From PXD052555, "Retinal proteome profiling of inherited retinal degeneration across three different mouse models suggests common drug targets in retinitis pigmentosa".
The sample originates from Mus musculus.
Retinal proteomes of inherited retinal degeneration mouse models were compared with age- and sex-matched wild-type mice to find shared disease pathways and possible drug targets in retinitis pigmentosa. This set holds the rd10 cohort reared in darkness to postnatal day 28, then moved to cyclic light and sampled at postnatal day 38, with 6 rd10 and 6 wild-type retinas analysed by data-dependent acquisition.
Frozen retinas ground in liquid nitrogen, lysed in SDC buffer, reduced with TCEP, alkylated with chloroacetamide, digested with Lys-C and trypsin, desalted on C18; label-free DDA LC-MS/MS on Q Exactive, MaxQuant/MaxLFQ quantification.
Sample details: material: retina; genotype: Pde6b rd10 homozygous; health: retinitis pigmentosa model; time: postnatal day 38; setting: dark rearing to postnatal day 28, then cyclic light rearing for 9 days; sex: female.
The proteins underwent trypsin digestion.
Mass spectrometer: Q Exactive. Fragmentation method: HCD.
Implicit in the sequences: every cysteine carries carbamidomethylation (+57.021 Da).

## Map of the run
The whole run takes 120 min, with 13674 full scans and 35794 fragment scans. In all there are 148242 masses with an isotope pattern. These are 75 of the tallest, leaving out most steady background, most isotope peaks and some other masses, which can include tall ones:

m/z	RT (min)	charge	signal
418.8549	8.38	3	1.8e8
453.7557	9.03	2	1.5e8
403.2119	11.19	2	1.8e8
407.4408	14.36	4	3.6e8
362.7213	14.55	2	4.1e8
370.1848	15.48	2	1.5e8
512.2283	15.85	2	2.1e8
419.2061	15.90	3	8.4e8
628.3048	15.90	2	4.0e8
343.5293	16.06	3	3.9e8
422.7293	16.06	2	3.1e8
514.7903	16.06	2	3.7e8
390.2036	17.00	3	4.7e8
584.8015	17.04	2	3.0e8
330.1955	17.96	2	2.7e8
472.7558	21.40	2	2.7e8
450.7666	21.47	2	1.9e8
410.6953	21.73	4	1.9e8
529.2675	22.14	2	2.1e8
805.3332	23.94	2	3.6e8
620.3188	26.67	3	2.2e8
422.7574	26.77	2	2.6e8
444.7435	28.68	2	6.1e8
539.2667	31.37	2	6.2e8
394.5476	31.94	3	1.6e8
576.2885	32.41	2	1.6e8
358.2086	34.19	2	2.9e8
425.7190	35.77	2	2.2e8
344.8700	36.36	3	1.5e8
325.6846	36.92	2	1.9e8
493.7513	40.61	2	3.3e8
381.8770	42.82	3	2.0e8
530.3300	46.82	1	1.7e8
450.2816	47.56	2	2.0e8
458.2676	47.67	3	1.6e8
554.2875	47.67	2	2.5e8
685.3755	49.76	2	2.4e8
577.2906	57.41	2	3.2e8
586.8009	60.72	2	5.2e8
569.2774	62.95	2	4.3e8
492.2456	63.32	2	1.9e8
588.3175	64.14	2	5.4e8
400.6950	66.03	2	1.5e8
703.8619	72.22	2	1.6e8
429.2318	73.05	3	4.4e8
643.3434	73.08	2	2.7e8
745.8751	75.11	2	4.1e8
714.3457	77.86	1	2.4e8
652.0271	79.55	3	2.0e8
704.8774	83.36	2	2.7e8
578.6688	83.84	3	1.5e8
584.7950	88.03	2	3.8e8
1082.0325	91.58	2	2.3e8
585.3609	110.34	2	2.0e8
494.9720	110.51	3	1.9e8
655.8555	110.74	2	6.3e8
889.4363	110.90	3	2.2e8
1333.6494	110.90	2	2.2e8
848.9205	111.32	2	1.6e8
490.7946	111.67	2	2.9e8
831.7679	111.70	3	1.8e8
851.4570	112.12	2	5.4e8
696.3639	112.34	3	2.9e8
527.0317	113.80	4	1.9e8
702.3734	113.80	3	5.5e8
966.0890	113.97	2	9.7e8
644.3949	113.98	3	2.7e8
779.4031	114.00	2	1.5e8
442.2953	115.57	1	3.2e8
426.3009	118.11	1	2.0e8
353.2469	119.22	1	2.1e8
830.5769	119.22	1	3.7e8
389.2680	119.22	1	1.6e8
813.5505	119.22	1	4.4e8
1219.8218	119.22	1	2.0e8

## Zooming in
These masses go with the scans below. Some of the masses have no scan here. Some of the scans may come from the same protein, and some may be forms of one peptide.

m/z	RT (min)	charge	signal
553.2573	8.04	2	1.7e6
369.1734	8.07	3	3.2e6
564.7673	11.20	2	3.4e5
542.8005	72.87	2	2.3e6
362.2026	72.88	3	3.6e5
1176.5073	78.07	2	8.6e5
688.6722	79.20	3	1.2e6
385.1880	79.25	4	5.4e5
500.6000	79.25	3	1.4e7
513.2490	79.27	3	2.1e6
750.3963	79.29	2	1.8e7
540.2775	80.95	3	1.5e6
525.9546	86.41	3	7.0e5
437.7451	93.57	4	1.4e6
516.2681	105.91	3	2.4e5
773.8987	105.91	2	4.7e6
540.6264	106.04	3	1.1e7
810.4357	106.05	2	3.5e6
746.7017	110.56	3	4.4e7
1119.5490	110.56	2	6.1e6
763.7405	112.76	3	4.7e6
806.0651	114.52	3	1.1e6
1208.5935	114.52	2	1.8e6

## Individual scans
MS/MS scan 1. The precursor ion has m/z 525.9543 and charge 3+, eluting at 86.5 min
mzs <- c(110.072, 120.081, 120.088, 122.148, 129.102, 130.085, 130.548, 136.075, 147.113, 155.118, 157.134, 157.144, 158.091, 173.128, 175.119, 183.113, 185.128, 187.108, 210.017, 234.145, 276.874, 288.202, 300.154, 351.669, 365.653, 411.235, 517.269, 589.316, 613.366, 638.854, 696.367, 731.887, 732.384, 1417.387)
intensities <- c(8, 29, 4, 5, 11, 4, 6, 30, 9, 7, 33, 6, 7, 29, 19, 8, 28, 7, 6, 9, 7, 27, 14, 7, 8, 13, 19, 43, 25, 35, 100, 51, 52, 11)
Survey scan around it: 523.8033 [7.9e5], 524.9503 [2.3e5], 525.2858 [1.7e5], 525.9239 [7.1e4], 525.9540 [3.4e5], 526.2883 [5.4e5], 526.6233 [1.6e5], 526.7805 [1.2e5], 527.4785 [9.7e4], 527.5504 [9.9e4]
Identified fragments:
696.367,y11++
732.384,y12++ isotope
731.887,y12++
589.316,y9++
638.854,y10++
157.134,a2
136.075,immonium Y
185.128,b2
288.202,y2
175.119,y1
300.154,b3
158.091,y1-NH3
Likeliest peptide: LADVYQAELRELR 99%

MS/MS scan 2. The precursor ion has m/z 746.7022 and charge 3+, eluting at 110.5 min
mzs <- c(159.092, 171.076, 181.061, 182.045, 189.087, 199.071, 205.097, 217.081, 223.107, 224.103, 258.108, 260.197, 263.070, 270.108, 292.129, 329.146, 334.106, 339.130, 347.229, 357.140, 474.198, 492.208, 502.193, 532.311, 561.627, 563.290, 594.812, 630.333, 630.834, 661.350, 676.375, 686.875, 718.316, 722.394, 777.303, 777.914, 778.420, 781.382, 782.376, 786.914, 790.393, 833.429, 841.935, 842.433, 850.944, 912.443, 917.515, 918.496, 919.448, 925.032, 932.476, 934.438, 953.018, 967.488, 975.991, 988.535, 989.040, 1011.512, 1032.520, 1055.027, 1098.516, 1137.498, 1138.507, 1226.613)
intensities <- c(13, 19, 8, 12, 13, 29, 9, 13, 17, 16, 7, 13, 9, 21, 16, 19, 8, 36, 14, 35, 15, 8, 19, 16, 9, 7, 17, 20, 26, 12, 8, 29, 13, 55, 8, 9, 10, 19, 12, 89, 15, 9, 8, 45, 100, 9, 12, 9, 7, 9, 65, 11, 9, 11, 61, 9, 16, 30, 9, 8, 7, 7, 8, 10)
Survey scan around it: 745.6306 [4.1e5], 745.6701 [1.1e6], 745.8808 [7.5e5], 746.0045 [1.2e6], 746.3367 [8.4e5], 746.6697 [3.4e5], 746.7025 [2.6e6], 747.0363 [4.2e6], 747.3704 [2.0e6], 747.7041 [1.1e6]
Identified fragments:
850.944,y15++
786.914,y14++
932.476,y16++
975.991,y17++
722.394,y13++
842.433,y15-NH3++
357.140,b4-H2O
1011.512,y18++
686.875,y12++
199.071,b2-H2O
630.834,y11++ isotope
270.108,b3-H2O
630.333,y11++
329.146,int(QEA)
594.812,y10++
532.311,y5
292.129,int(YQ)
790.393,y7
347.229,y3
260.197,y2
217.081,b2
189.087,a2
661.350,y6
778.420,y14-H2O++ isotope
1032.520,y9
777.914,y14-H2O++
777.303,b7-H2O
841.935,y15-H2O++
492.208,int(YQEA)
1055.027,y19++
258.108,int(QE)
Likeliest peptide: ESASYQEALARLEEEGQSLK 99%

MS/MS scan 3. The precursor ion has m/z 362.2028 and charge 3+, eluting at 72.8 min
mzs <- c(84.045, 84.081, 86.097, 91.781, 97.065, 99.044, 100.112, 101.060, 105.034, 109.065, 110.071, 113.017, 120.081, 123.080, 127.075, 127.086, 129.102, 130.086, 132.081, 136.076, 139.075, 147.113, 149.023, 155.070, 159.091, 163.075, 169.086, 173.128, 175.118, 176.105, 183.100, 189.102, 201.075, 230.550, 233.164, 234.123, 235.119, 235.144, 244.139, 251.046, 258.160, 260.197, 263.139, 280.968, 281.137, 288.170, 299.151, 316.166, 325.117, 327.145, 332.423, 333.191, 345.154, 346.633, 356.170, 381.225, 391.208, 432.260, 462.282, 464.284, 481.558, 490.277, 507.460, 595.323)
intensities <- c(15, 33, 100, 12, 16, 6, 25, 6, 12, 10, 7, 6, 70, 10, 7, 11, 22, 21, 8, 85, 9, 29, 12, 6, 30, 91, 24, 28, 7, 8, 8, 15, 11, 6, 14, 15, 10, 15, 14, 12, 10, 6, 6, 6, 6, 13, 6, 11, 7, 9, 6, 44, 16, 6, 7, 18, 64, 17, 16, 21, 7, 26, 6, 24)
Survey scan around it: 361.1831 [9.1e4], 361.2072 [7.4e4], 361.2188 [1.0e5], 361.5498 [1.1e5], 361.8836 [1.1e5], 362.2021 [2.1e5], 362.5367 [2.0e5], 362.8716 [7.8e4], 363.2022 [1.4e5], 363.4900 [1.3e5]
Identified fragments:
136.076,immonium Y
120.081,immonium F
391.208,b3
333.191,y2
84.081,immonium K-NH3
159.091,immonium W
147.113,y1
490.277,b4
595.323,y4
129.102,y1-H2O
130.086,y1-NH3
432.260,y3
462.282,a4
244.139,b2
316.166,y2-NH3
Likeliest peptide: RSFVYVWK 99%

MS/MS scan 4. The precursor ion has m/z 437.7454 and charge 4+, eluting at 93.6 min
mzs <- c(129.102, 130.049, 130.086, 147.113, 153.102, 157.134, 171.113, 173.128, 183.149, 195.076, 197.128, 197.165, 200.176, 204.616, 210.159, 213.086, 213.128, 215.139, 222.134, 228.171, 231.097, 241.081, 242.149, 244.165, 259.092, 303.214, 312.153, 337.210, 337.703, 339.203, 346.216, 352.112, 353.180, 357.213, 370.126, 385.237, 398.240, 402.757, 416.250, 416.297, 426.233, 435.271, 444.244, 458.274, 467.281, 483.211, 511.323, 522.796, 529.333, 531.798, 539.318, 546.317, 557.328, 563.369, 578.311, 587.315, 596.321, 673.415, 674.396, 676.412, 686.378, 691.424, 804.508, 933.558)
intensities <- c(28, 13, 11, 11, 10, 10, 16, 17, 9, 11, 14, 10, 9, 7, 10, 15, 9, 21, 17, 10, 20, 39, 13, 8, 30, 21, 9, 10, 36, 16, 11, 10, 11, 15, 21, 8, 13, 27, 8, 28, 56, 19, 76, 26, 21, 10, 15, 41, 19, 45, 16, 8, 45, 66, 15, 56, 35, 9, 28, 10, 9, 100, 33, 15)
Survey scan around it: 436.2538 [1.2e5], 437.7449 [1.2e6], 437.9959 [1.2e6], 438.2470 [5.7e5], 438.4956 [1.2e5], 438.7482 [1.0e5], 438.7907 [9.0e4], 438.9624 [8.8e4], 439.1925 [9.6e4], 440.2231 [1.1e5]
Identified fragments:
691.424,y5
444.244,b4
563.369,y4
426.233,b4-H2O
587.315,y9-H2O++
557.328,b5
531.798,y8++
522.796,y8-H2O++
241.081,int(EE-H2O)
337.703,y5-NH3++
596.321,y9++
804.508,y6
259.092,int(EE)
129.102,y1-H2O
674.396,y5-NH3
416.297,y3
402.757,y6++
458.274,y7-H2O++
303.214,y2
467.281,y7++
231.097,int(EE-CO)
529.333,a5
339.203,b3-H2O
539.318,b5-H2O
933.558,y7
357.213,b3
242.149,int(IQ)
130.086,y1-NH3
346.216,y5++
147.113,y1
210.159,b2-H2O
228.171,b2
686.378,b6
200.176,a2
416.250,a4
Likeliest peptide: KVESLEEEIQFLRK 99%

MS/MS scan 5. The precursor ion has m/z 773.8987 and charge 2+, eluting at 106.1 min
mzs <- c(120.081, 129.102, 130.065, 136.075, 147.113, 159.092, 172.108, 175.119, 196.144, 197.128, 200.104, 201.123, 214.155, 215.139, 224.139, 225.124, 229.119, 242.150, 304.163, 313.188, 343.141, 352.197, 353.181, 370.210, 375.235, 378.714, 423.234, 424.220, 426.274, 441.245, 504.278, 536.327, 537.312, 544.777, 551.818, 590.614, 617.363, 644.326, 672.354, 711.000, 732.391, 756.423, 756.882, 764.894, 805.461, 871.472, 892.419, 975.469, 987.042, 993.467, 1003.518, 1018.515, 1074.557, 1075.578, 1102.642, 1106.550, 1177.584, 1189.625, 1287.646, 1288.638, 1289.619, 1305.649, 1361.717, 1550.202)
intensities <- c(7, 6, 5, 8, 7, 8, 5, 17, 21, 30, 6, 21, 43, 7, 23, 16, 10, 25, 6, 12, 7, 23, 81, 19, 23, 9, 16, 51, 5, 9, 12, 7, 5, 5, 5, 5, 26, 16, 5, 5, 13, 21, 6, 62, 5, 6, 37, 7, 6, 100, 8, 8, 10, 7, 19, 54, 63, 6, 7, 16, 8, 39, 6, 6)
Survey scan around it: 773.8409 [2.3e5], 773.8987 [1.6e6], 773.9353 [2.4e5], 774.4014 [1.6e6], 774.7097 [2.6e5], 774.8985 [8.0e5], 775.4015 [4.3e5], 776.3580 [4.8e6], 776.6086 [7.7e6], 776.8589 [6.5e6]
Identified fragments:
993.467,y8
353.181,b3-NH3
1177.584,y10
764.894,p-H2O++
1106.550,y9
424.220,b4-NH3
214.155,a2
1305.649,y11
892.419,y7
197.128,int(LT-H2O)
617.363,y5
242.150,b2
352.197,b3-H2O
224.139,b2-H2O
375.235,y3
201.123,int(SL)
370.210,b3
175.119,y1
423.234,b4-H2O
225.124,b2-NH3
644.326,y11-H2O++
732.391,y6
504.278,y4
313.188,int(LQA)
229.119,int(DL)
441.245,b4
1287.646,y11-H2O
215.139,int(LT)
200.104,int(QA)
172.108,int(QA-CO)
544.777,y9-H2O++
426.274,int(LQAL)
Likeliest peptide: QLQALTCDLESLR 99%

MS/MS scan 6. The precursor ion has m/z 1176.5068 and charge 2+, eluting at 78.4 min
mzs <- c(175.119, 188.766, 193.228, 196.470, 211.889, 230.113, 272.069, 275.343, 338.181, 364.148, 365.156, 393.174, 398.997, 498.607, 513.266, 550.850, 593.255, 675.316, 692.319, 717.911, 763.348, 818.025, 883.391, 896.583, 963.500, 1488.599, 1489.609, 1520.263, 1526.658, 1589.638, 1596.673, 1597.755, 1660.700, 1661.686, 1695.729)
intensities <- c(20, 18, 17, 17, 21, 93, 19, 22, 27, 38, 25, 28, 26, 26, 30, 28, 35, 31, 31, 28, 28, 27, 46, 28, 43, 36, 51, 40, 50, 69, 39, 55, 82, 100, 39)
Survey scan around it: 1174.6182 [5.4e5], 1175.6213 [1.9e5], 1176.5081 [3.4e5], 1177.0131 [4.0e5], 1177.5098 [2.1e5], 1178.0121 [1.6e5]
Identified fragments:
230.113,b2
1660.700,y13
1589.638,y12
1489.609,y11 isotope
883.391,y6
364.148,int(YEA)
1488.599,y11
593.255,b5
692.319,b6
393.174,b3
763.348,b7
338.181,y2
175.119,y1
Likeliest peptide: TQYEAVATSNM(ox)QETEEWYR 99%

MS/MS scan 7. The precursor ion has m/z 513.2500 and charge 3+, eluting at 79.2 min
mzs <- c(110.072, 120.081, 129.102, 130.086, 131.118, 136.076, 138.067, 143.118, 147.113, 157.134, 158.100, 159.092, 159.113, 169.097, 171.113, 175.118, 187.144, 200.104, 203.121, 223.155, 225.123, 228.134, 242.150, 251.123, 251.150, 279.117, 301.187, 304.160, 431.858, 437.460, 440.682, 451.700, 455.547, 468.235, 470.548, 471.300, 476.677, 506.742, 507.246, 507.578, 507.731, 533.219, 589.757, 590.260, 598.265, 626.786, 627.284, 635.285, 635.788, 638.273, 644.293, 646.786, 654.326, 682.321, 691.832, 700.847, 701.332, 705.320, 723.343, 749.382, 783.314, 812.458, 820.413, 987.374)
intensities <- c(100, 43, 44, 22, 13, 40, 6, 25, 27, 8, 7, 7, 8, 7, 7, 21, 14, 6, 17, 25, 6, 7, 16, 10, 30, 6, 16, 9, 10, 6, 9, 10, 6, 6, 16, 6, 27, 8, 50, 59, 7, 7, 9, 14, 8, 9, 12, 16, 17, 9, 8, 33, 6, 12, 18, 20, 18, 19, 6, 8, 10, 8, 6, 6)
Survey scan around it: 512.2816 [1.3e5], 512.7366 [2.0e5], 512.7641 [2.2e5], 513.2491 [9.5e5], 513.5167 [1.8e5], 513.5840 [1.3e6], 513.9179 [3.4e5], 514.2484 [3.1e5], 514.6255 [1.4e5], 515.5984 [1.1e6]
Identified fragments:
110.072,immonium H
507.578,p-NH3+++
507.246,p-H2O+++
129.102,y1-H2O
136.076,immonium Y
646.786,b10++
251.150,b2
147.113,y1
476.677,b7++
223.155,a2
130.086,y1-NH3
700.847,y11++
691.832,y11-H2O++
635.788,y10-NH3++
635.285,y10-H2O++
242.150,int(LQ)
589.757,b9++
638.273,b10-NH3++
644.293,y10++
812.458,y7-NH3
228.134,int(LN)
533.219,b8++
Likeliest peptide: HLQEYQDLLNVK + a calcium ion in place of two protons (+37.947 Da) (site open) 90%

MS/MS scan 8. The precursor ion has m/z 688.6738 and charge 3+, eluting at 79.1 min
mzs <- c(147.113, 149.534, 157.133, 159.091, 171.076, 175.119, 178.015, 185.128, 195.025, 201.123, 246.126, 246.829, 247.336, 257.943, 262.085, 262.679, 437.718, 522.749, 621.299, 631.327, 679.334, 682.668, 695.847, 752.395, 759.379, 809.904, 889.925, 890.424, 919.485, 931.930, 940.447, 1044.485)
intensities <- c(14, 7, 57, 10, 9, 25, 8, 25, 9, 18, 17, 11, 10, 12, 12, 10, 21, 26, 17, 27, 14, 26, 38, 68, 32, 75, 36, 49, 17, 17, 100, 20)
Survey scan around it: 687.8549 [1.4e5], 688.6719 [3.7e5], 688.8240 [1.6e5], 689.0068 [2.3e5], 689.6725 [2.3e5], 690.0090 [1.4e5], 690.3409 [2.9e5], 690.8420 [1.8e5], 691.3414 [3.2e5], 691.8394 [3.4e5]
Identified fragments:
940.447,y16++
809.904,y14++
752.395,y13++
157.133,a2
890.424,y15++ isotope
695.847,y12++
889.925,y15++
631.327,y11++
682.668,p-H2O+++
522.749,y9-NH3++
175.119,y1
185.128,b2
201.123,int(SL)
931.930,y16-NH3++
262.085,int(TC)
Likeliest peptide: ALTCDLESLRGTNESLER 90%

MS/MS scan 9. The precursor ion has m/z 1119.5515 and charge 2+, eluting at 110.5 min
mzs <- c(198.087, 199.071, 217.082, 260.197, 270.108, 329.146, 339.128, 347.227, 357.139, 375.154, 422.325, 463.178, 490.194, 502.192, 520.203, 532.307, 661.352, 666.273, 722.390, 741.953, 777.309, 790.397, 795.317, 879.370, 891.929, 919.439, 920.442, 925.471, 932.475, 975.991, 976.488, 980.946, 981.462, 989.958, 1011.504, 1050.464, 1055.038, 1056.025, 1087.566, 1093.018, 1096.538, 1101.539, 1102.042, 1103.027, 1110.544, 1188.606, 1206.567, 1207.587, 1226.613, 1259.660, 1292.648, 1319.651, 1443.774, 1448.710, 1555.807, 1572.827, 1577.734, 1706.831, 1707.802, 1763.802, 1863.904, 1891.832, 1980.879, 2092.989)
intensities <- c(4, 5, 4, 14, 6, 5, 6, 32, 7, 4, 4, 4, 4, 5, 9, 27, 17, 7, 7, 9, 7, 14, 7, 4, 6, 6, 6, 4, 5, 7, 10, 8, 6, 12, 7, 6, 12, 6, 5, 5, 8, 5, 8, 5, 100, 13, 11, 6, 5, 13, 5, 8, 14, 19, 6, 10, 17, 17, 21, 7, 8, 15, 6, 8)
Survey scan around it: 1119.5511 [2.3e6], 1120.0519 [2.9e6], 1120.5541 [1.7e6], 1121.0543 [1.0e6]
Same neutral mass as scan 2, in a different charge state and at about the same time. Shared peaks include scan 2's y5, y6, y7, y13++, y16++, y17++, y18++ and y19++.
Identified fragments:
1110.544,p-H2O++
347.227,y3
532.307,y5
1448.710,b13
1577.734,b14
661.352,y6
1891.832,b17
790.397,y7
260.197,y2
1443.774,y13
1188.606,y10
1259.660,y11
989.958,b18++
1055.038,y19++
1206.567,b11
976.488,y17++ isotope
1572.827,y14
520.203,b5-H2O
980.946,b18-H2O++
1319.651,b12
1763.802,b16
795.317,b7
666.273,b6
1011.504,y18++
357.139,b4-H2O
975.991,y17++
722.390,y13++
777.309,b7-H2O
1555.807,y14-NH3
270.108,b3-H2O
920.442,y8 isotope
1050.464,b10
919.439,y8
932.475,y16++
329.146,int(QEA)
199.071,b2-H2O
375.154,b4
217.082,b2
Likeliest peptide: ESASYQEALARLEEEGQSLK 99%

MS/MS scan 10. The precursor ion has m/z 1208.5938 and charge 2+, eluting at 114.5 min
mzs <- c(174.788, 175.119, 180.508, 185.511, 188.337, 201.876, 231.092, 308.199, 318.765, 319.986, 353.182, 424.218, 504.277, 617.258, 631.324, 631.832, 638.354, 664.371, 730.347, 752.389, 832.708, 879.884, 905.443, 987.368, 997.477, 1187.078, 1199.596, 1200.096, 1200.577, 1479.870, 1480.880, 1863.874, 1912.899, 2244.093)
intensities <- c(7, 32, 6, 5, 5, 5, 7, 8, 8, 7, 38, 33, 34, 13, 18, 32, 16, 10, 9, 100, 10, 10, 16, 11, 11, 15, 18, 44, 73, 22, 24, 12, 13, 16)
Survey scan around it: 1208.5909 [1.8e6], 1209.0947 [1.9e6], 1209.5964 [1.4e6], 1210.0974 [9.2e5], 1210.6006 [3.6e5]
Compared with scan 8, the neutral mass is about 352.17 Da heavier. Shared peaks include that scan's y1, y11++ and y13++.
Identified fragments:
752.389,y13++
1200.096,p-H2O++ isotope
353.182,b3
504.277,y4
424.218,b4
175.119,y1
631.324,y11++
1199.596,p-H2O++
905.443,y8
638.354,b6
1912.899,b17
Likeliest peptide: (pyro)-QLQALTCDLESLRGTNESLER 90%

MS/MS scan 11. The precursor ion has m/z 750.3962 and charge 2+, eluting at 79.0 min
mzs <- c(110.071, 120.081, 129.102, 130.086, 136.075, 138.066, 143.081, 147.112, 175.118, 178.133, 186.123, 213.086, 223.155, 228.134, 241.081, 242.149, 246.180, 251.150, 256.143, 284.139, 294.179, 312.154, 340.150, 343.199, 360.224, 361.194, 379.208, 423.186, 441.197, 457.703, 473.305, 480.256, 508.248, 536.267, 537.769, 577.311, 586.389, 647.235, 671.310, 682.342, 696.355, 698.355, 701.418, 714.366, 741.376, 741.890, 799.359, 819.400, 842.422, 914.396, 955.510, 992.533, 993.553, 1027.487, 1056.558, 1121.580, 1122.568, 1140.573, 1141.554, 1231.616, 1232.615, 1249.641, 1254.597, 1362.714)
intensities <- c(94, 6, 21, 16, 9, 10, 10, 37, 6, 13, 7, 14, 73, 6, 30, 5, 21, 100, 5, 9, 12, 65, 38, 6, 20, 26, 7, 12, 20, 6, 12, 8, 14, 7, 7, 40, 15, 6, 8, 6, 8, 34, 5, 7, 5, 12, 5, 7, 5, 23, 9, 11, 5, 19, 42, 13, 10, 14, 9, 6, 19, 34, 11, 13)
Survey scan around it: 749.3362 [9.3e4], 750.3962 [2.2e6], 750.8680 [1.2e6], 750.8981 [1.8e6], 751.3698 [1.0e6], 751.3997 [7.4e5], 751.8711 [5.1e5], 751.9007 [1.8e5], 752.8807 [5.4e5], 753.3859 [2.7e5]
Relative to scan 7, the neutral mass is about 37.95 Da lighter. Recurring here: scan 7's b2 and y1. Shifted by that mass, divided by the ion's charge: scan 7's b7++ to 457.703.
Identified fragments:
251.150,b2
110.071,immonium H
223.155,a2
147.112,y1
1249.641,y10
361.194,b3-H2O
914.396,b7
129.102,y1-H2O
246.180,y2
360.224,y3
1027.487,b8
1232.615,y10-NH3
130.086,y1-NH3
586.389,y5
1140.573,b9
508.248,b4
1121.580,y9
1362.714,y11
741.890,p-NH3++
473.305,y4
992.533,y8
1254.597,b10
1122.568,b9-H2O
136.075,immonium Y
480.256,a4
671.310,b5
379.208,b3
343.199,y3-NH3
228.134,int(LN)
457.703,b7++
1231.616,y10-H2O
799.359,b6
701.418,y6
242.149,int(LQ)
Likeliest peptide: HLQEYQDLLNVK 99%

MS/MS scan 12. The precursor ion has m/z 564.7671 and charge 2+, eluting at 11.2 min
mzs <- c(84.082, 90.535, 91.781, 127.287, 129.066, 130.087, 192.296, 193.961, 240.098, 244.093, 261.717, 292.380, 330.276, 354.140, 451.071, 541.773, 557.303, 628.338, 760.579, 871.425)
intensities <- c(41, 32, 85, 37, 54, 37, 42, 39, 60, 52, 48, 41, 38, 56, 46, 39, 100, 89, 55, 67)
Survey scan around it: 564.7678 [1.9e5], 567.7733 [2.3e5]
Identified fragments:
871.425,y7
240.098,b2-NH3
Likeliest peptide: QQLMMYSAR selected as M+1 30%; alternatively QQ(deam)LMMYSAR 15%

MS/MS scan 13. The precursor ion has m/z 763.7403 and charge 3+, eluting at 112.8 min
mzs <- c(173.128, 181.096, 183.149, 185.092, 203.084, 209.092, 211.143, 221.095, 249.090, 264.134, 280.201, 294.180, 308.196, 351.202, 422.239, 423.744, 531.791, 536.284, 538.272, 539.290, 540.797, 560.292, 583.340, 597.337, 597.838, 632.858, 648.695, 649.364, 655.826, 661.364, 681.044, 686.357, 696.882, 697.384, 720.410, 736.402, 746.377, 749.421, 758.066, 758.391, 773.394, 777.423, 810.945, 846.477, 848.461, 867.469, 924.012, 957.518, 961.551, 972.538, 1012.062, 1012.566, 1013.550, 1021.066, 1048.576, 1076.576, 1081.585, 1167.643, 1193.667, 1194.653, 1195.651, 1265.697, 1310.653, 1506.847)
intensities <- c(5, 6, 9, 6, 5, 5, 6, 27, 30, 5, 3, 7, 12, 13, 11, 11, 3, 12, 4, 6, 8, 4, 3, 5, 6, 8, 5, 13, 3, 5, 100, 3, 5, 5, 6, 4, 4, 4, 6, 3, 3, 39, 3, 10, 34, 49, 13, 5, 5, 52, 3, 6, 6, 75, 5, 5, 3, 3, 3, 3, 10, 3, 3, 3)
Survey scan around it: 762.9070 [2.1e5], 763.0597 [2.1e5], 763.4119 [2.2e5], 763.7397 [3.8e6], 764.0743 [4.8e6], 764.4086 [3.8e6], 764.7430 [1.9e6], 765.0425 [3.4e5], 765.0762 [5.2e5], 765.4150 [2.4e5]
Identified fragments:
681.044,y20+++
1021.066,y20++
972.538,y19++
867.469,y17++
777.423,y8
848.461,y9
249.090,b2
221.095,a2
649.364,y6
924.012,y18++
351.202,y3
308.196,int(PPL)
536.284,y5
422.239,y4
1195.651,y12
183.149,int(PL-CO)
294.180,y2
720.410,y7
1012.566,y20-H2O++ isotope
758.066,p-NH3+++
185.092,b2-CH4SO
211.143,int(PL)
539.290,int(PARVD)
961.551,y10
1048.576,y11
648.695,y19+++
538.272,b5-H2O
655.826,b12-H2O++
1012.062,y20-H2O++
686.357,int(PARVDF)
Likeliest peptide: M(ox)TPPLPARVDFSLAGALNAGFK 99%

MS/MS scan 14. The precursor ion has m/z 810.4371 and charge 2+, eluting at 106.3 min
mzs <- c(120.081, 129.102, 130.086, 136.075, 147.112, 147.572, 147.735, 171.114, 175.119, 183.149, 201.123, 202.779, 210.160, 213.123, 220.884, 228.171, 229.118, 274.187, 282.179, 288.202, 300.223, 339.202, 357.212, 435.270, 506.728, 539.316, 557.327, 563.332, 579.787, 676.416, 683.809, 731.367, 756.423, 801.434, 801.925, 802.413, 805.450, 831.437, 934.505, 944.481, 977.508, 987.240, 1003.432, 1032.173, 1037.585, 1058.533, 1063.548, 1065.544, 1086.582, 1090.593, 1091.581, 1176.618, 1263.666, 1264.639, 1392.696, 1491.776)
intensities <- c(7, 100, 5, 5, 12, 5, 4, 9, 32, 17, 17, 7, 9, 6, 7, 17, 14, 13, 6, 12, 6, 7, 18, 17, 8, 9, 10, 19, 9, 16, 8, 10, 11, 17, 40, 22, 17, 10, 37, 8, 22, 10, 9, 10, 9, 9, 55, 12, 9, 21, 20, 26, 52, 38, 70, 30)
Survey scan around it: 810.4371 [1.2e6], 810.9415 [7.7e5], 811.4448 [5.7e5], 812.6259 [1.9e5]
Compared with scan 4, this peptide measures about 128.09 Da lighter. The peaks in common include that scan's b2, b3 and b5. Moved by the same mass: scan 4's y2 to 175.119 (y1 here), y3 to 288.202 (y2 here), y4 to 435.270 (y3 here), y5 to 563.332 (y4 here), y6 to 676.416 (y5 here).
Identified fragments:
1392.696,y11
1063.548,y8
1263.666,y10
801.925,p-NH3++
934.505,y7
175.119,y1
1491.776,y12
1176.618,y9
563.332,y4
357.212,b3
435.270,y3
228.171,b2
805.450,y6
201.123,int(SL)
801.434,p-H2O++
676.416,y5
229.118,int(VE)
288.202,y2
557.327,b5
210.160,b2-H2O
539.316,b5-H2O
120.081,immonium F
339.202,b3-H2O
Likeliest peptide: KVESLEEEIQFLR 99%

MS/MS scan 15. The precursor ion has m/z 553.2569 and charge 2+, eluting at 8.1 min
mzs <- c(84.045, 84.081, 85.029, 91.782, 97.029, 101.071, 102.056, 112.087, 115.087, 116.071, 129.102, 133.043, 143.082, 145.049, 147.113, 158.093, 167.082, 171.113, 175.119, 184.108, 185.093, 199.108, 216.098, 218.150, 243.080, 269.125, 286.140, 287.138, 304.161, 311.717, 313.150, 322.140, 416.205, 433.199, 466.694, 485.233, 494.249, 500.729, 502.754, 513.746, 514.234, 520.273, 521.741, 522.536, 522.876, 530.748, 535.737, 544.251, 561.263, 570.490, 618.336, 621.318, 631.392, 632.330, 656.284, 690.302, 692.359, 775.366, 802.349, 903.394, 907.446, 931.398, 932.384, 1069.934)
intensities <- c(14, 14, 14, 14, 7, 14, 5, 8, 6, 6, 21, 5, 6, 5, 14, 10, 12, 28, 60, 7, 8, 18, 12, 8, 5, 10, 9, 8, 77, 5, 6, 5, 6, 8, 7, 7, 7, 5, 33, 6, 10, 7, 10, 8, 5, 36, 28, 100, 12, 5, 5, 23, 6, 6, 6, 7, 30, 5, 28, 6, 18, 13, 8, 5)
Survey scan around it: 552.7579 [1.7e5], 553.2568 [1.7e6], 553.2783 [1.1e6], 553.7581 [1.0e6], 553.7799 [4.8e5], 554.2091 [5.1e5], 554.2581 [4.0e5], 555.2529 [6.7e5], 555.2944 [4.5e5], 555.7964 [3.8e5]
Identified fragments:
544.251,p-H2O++
304.161,y2
175.119,y1
802.349,b6
101.071,a1
84.045,immonium E-H2O
931.398,b7
561.263,y4
158.093,y1-NH3
287.138,y2-NH3
112.087,immonium R-NH3
433.199,y3
690.302,y5
903.394,a7
416.205,b3
656.284,b5-NH3
243.080,b2-NH3
102.056,immonium E
Likeliest peptide: QMREQEER 98%
Another precursor seems to contribute: TPSQATSSQAK, charge 2, m/z 553.28; its peaks: y1 147.113, b2 199.108, y2 218.150, b3 286.140, b5 485.233, y5 520.273, y6 621.318, y7 692.359, y9 907.446

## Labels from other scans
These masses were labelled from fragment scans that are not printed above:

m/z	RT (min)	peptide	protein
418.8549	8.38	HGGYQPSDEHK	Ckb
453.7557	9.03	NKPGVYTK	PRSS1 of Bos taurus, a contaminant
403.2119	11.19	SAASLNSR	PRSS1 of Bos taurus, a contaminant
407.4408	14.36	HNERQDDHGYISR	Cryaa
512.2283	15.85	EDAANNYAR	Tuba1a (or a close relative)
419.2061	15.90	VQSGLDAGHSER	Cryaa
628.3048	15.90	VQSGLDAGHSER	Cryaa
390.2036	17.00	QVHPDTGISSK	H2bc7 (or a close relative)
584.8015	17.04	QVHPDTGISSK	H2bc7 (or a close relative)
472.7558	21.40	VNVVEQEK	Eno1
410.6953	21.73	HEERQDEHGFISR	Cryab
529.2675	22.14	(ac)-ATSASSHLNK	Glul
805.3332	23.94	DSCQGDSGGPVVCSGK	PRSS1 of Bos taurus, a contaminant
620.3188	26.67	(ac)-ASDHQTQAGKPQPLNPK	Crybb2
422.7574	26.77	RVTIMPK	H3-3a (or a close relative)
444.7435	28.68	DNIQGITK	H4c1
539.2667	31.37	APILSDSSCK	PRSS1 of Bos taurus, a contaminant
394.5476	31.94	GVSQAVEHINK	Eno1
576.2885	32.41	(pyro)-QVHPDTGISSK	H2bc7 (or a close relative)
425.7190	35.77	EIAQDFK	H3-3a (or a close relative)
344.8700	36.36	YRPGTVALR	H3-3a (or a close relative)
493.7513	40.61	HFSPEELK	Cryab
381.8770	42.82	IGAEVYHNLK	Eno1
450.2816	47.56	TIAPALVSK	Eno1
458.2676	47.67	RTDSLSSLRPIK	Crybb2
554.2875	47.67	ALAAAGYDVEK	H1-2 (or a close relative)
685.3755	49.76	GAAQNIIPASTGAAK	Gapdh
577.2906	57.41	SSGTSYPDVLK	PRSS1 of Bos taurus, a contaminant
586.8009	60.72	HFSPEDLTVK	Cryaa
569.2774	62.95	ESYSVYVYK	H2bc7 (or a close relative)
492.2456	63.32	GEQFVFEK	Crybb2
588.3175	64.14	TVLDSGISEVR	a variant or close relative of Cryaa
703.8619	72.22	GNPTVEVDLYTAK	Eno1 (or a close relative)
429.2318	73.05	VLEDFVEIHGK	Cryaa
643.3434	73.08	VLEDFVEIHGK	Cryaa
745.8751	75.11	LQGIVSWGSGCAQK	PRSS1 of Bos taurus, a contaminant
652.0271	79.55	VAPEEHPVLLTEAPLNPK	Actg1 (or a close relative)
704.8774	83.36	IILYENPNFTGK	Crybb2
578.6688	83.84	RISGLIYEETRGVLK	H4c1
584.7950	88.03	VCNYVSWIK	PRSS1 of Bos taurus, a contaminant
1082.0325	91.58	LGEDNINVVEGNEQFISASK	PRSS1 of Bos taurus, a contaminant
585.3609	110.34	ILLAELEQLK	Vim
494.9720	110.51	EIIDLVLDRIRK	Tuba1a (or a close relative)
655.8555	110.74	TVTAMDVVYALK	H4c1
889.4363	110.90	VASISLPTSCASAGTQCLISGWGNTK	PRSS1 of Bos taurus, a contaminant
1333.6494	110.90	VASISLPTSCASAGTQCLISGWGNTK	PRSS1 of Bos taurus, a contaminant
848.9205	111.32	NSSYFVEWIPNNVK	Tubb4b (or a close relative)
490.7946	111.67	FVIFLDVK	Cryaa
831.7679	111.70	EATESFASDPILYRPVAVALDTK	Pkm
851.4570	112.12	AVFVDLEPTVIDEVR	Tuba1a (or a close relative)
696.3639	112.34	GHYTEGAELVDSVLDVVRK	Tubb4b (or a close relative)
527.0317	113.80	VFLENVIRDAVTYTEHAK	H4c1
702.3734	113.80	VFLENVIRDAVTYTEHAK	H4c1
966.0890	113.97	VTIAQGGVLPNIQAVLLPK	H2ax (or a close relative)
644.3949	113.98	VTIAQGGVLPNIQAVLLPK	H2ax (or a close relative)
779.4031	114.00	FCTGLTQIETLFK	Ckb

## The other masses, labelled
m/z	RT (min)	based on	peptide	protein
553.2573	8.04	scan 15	QMREQEER	Gfap
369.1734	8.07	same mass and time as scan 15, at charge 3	QMREQEER	Gfap
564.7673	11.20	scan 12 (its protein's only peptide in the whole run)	QQLMMYSAR selected as M+1 (only a guess)	Crebrf, if the peptide is right (rests on one peptide)
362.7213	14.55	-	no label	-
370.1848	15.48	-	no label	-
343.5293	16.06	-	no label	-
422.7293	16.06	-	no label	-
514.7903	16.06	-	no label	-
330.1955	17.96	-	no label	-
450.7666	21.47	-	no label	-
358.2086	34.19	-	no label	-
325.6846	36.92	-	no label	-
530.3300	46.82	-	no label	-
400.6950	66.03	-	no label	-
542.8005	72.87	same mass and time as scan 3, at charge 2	RSFVYVWK	Pmel
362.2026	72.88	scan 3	RSFVYVWK	Pmel
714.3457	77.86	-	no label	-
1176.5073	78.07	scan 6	TQYEAVATSNM(ox)QETEEWYR	Gfap
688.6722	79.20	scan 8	ALTCDLESLRGTNESLER	Gfap
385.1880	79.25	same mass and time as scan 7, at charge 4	HLQEYQDLLNVK plus a calcium ion in place of two protons (+37.947 Da), site not determined	Gfap
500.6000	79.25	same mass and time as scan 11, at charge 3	HLQEYQDLLNVK	Gfap
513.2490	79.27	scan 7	HLQEYQDLLNVK with a calcium ion in place of two protons (+37.947 Da) (unlocalised)	Gfap
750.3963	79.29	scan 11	HLQEYQDLLNVK	Gfap
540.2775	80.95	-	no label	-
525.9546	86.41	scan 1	LADVYQAELRELR	Gfap
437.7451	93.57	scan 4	KVESLEEEIQFLRK	Gfap
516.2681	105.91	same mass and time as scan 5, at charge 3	QLQALTCDLESLR	Gfap
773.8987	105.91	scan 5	QLQALTCDLESLR	Gfap
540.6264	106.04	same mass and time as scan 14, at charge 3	KVESLEEEIQFLR	Gfap
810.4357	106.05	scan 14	KVESLEEEIQFLR	Gfap
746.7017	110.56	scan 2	ESASYQEALARLEEEGQSLK	Gfap
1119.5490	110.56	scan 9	ESASYQEALARLEEEGQSLK	Gfap
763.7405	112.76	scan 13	M(ox)TPPLPARVDFSLAGALNAGFK	Gfap
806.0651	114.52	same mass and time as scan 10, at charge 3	(pyro)-QLQALTCDLESLRGTNESLER	Gfap
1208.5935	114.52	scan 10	(pyro)-QLQALTCDLESLRGTNESLER	Gfap
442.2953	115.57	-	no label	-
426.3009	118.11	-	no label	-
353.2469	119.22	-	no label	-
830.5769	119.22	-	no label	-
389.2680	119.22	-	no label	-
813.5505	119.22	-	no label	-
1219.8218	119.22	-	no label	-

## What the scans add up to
- Scans 1, 2, 4, 5, 6, 7, 8, 9, 10, 11, 13, 14 and 15: 11 peptides of Glial fibrillary acidic protein (Gfap, P03995). These scans cover residues 39-60, 109-121, 186-199, 237-255, 285-313, 317-336 and 342-353 of its 430 residues.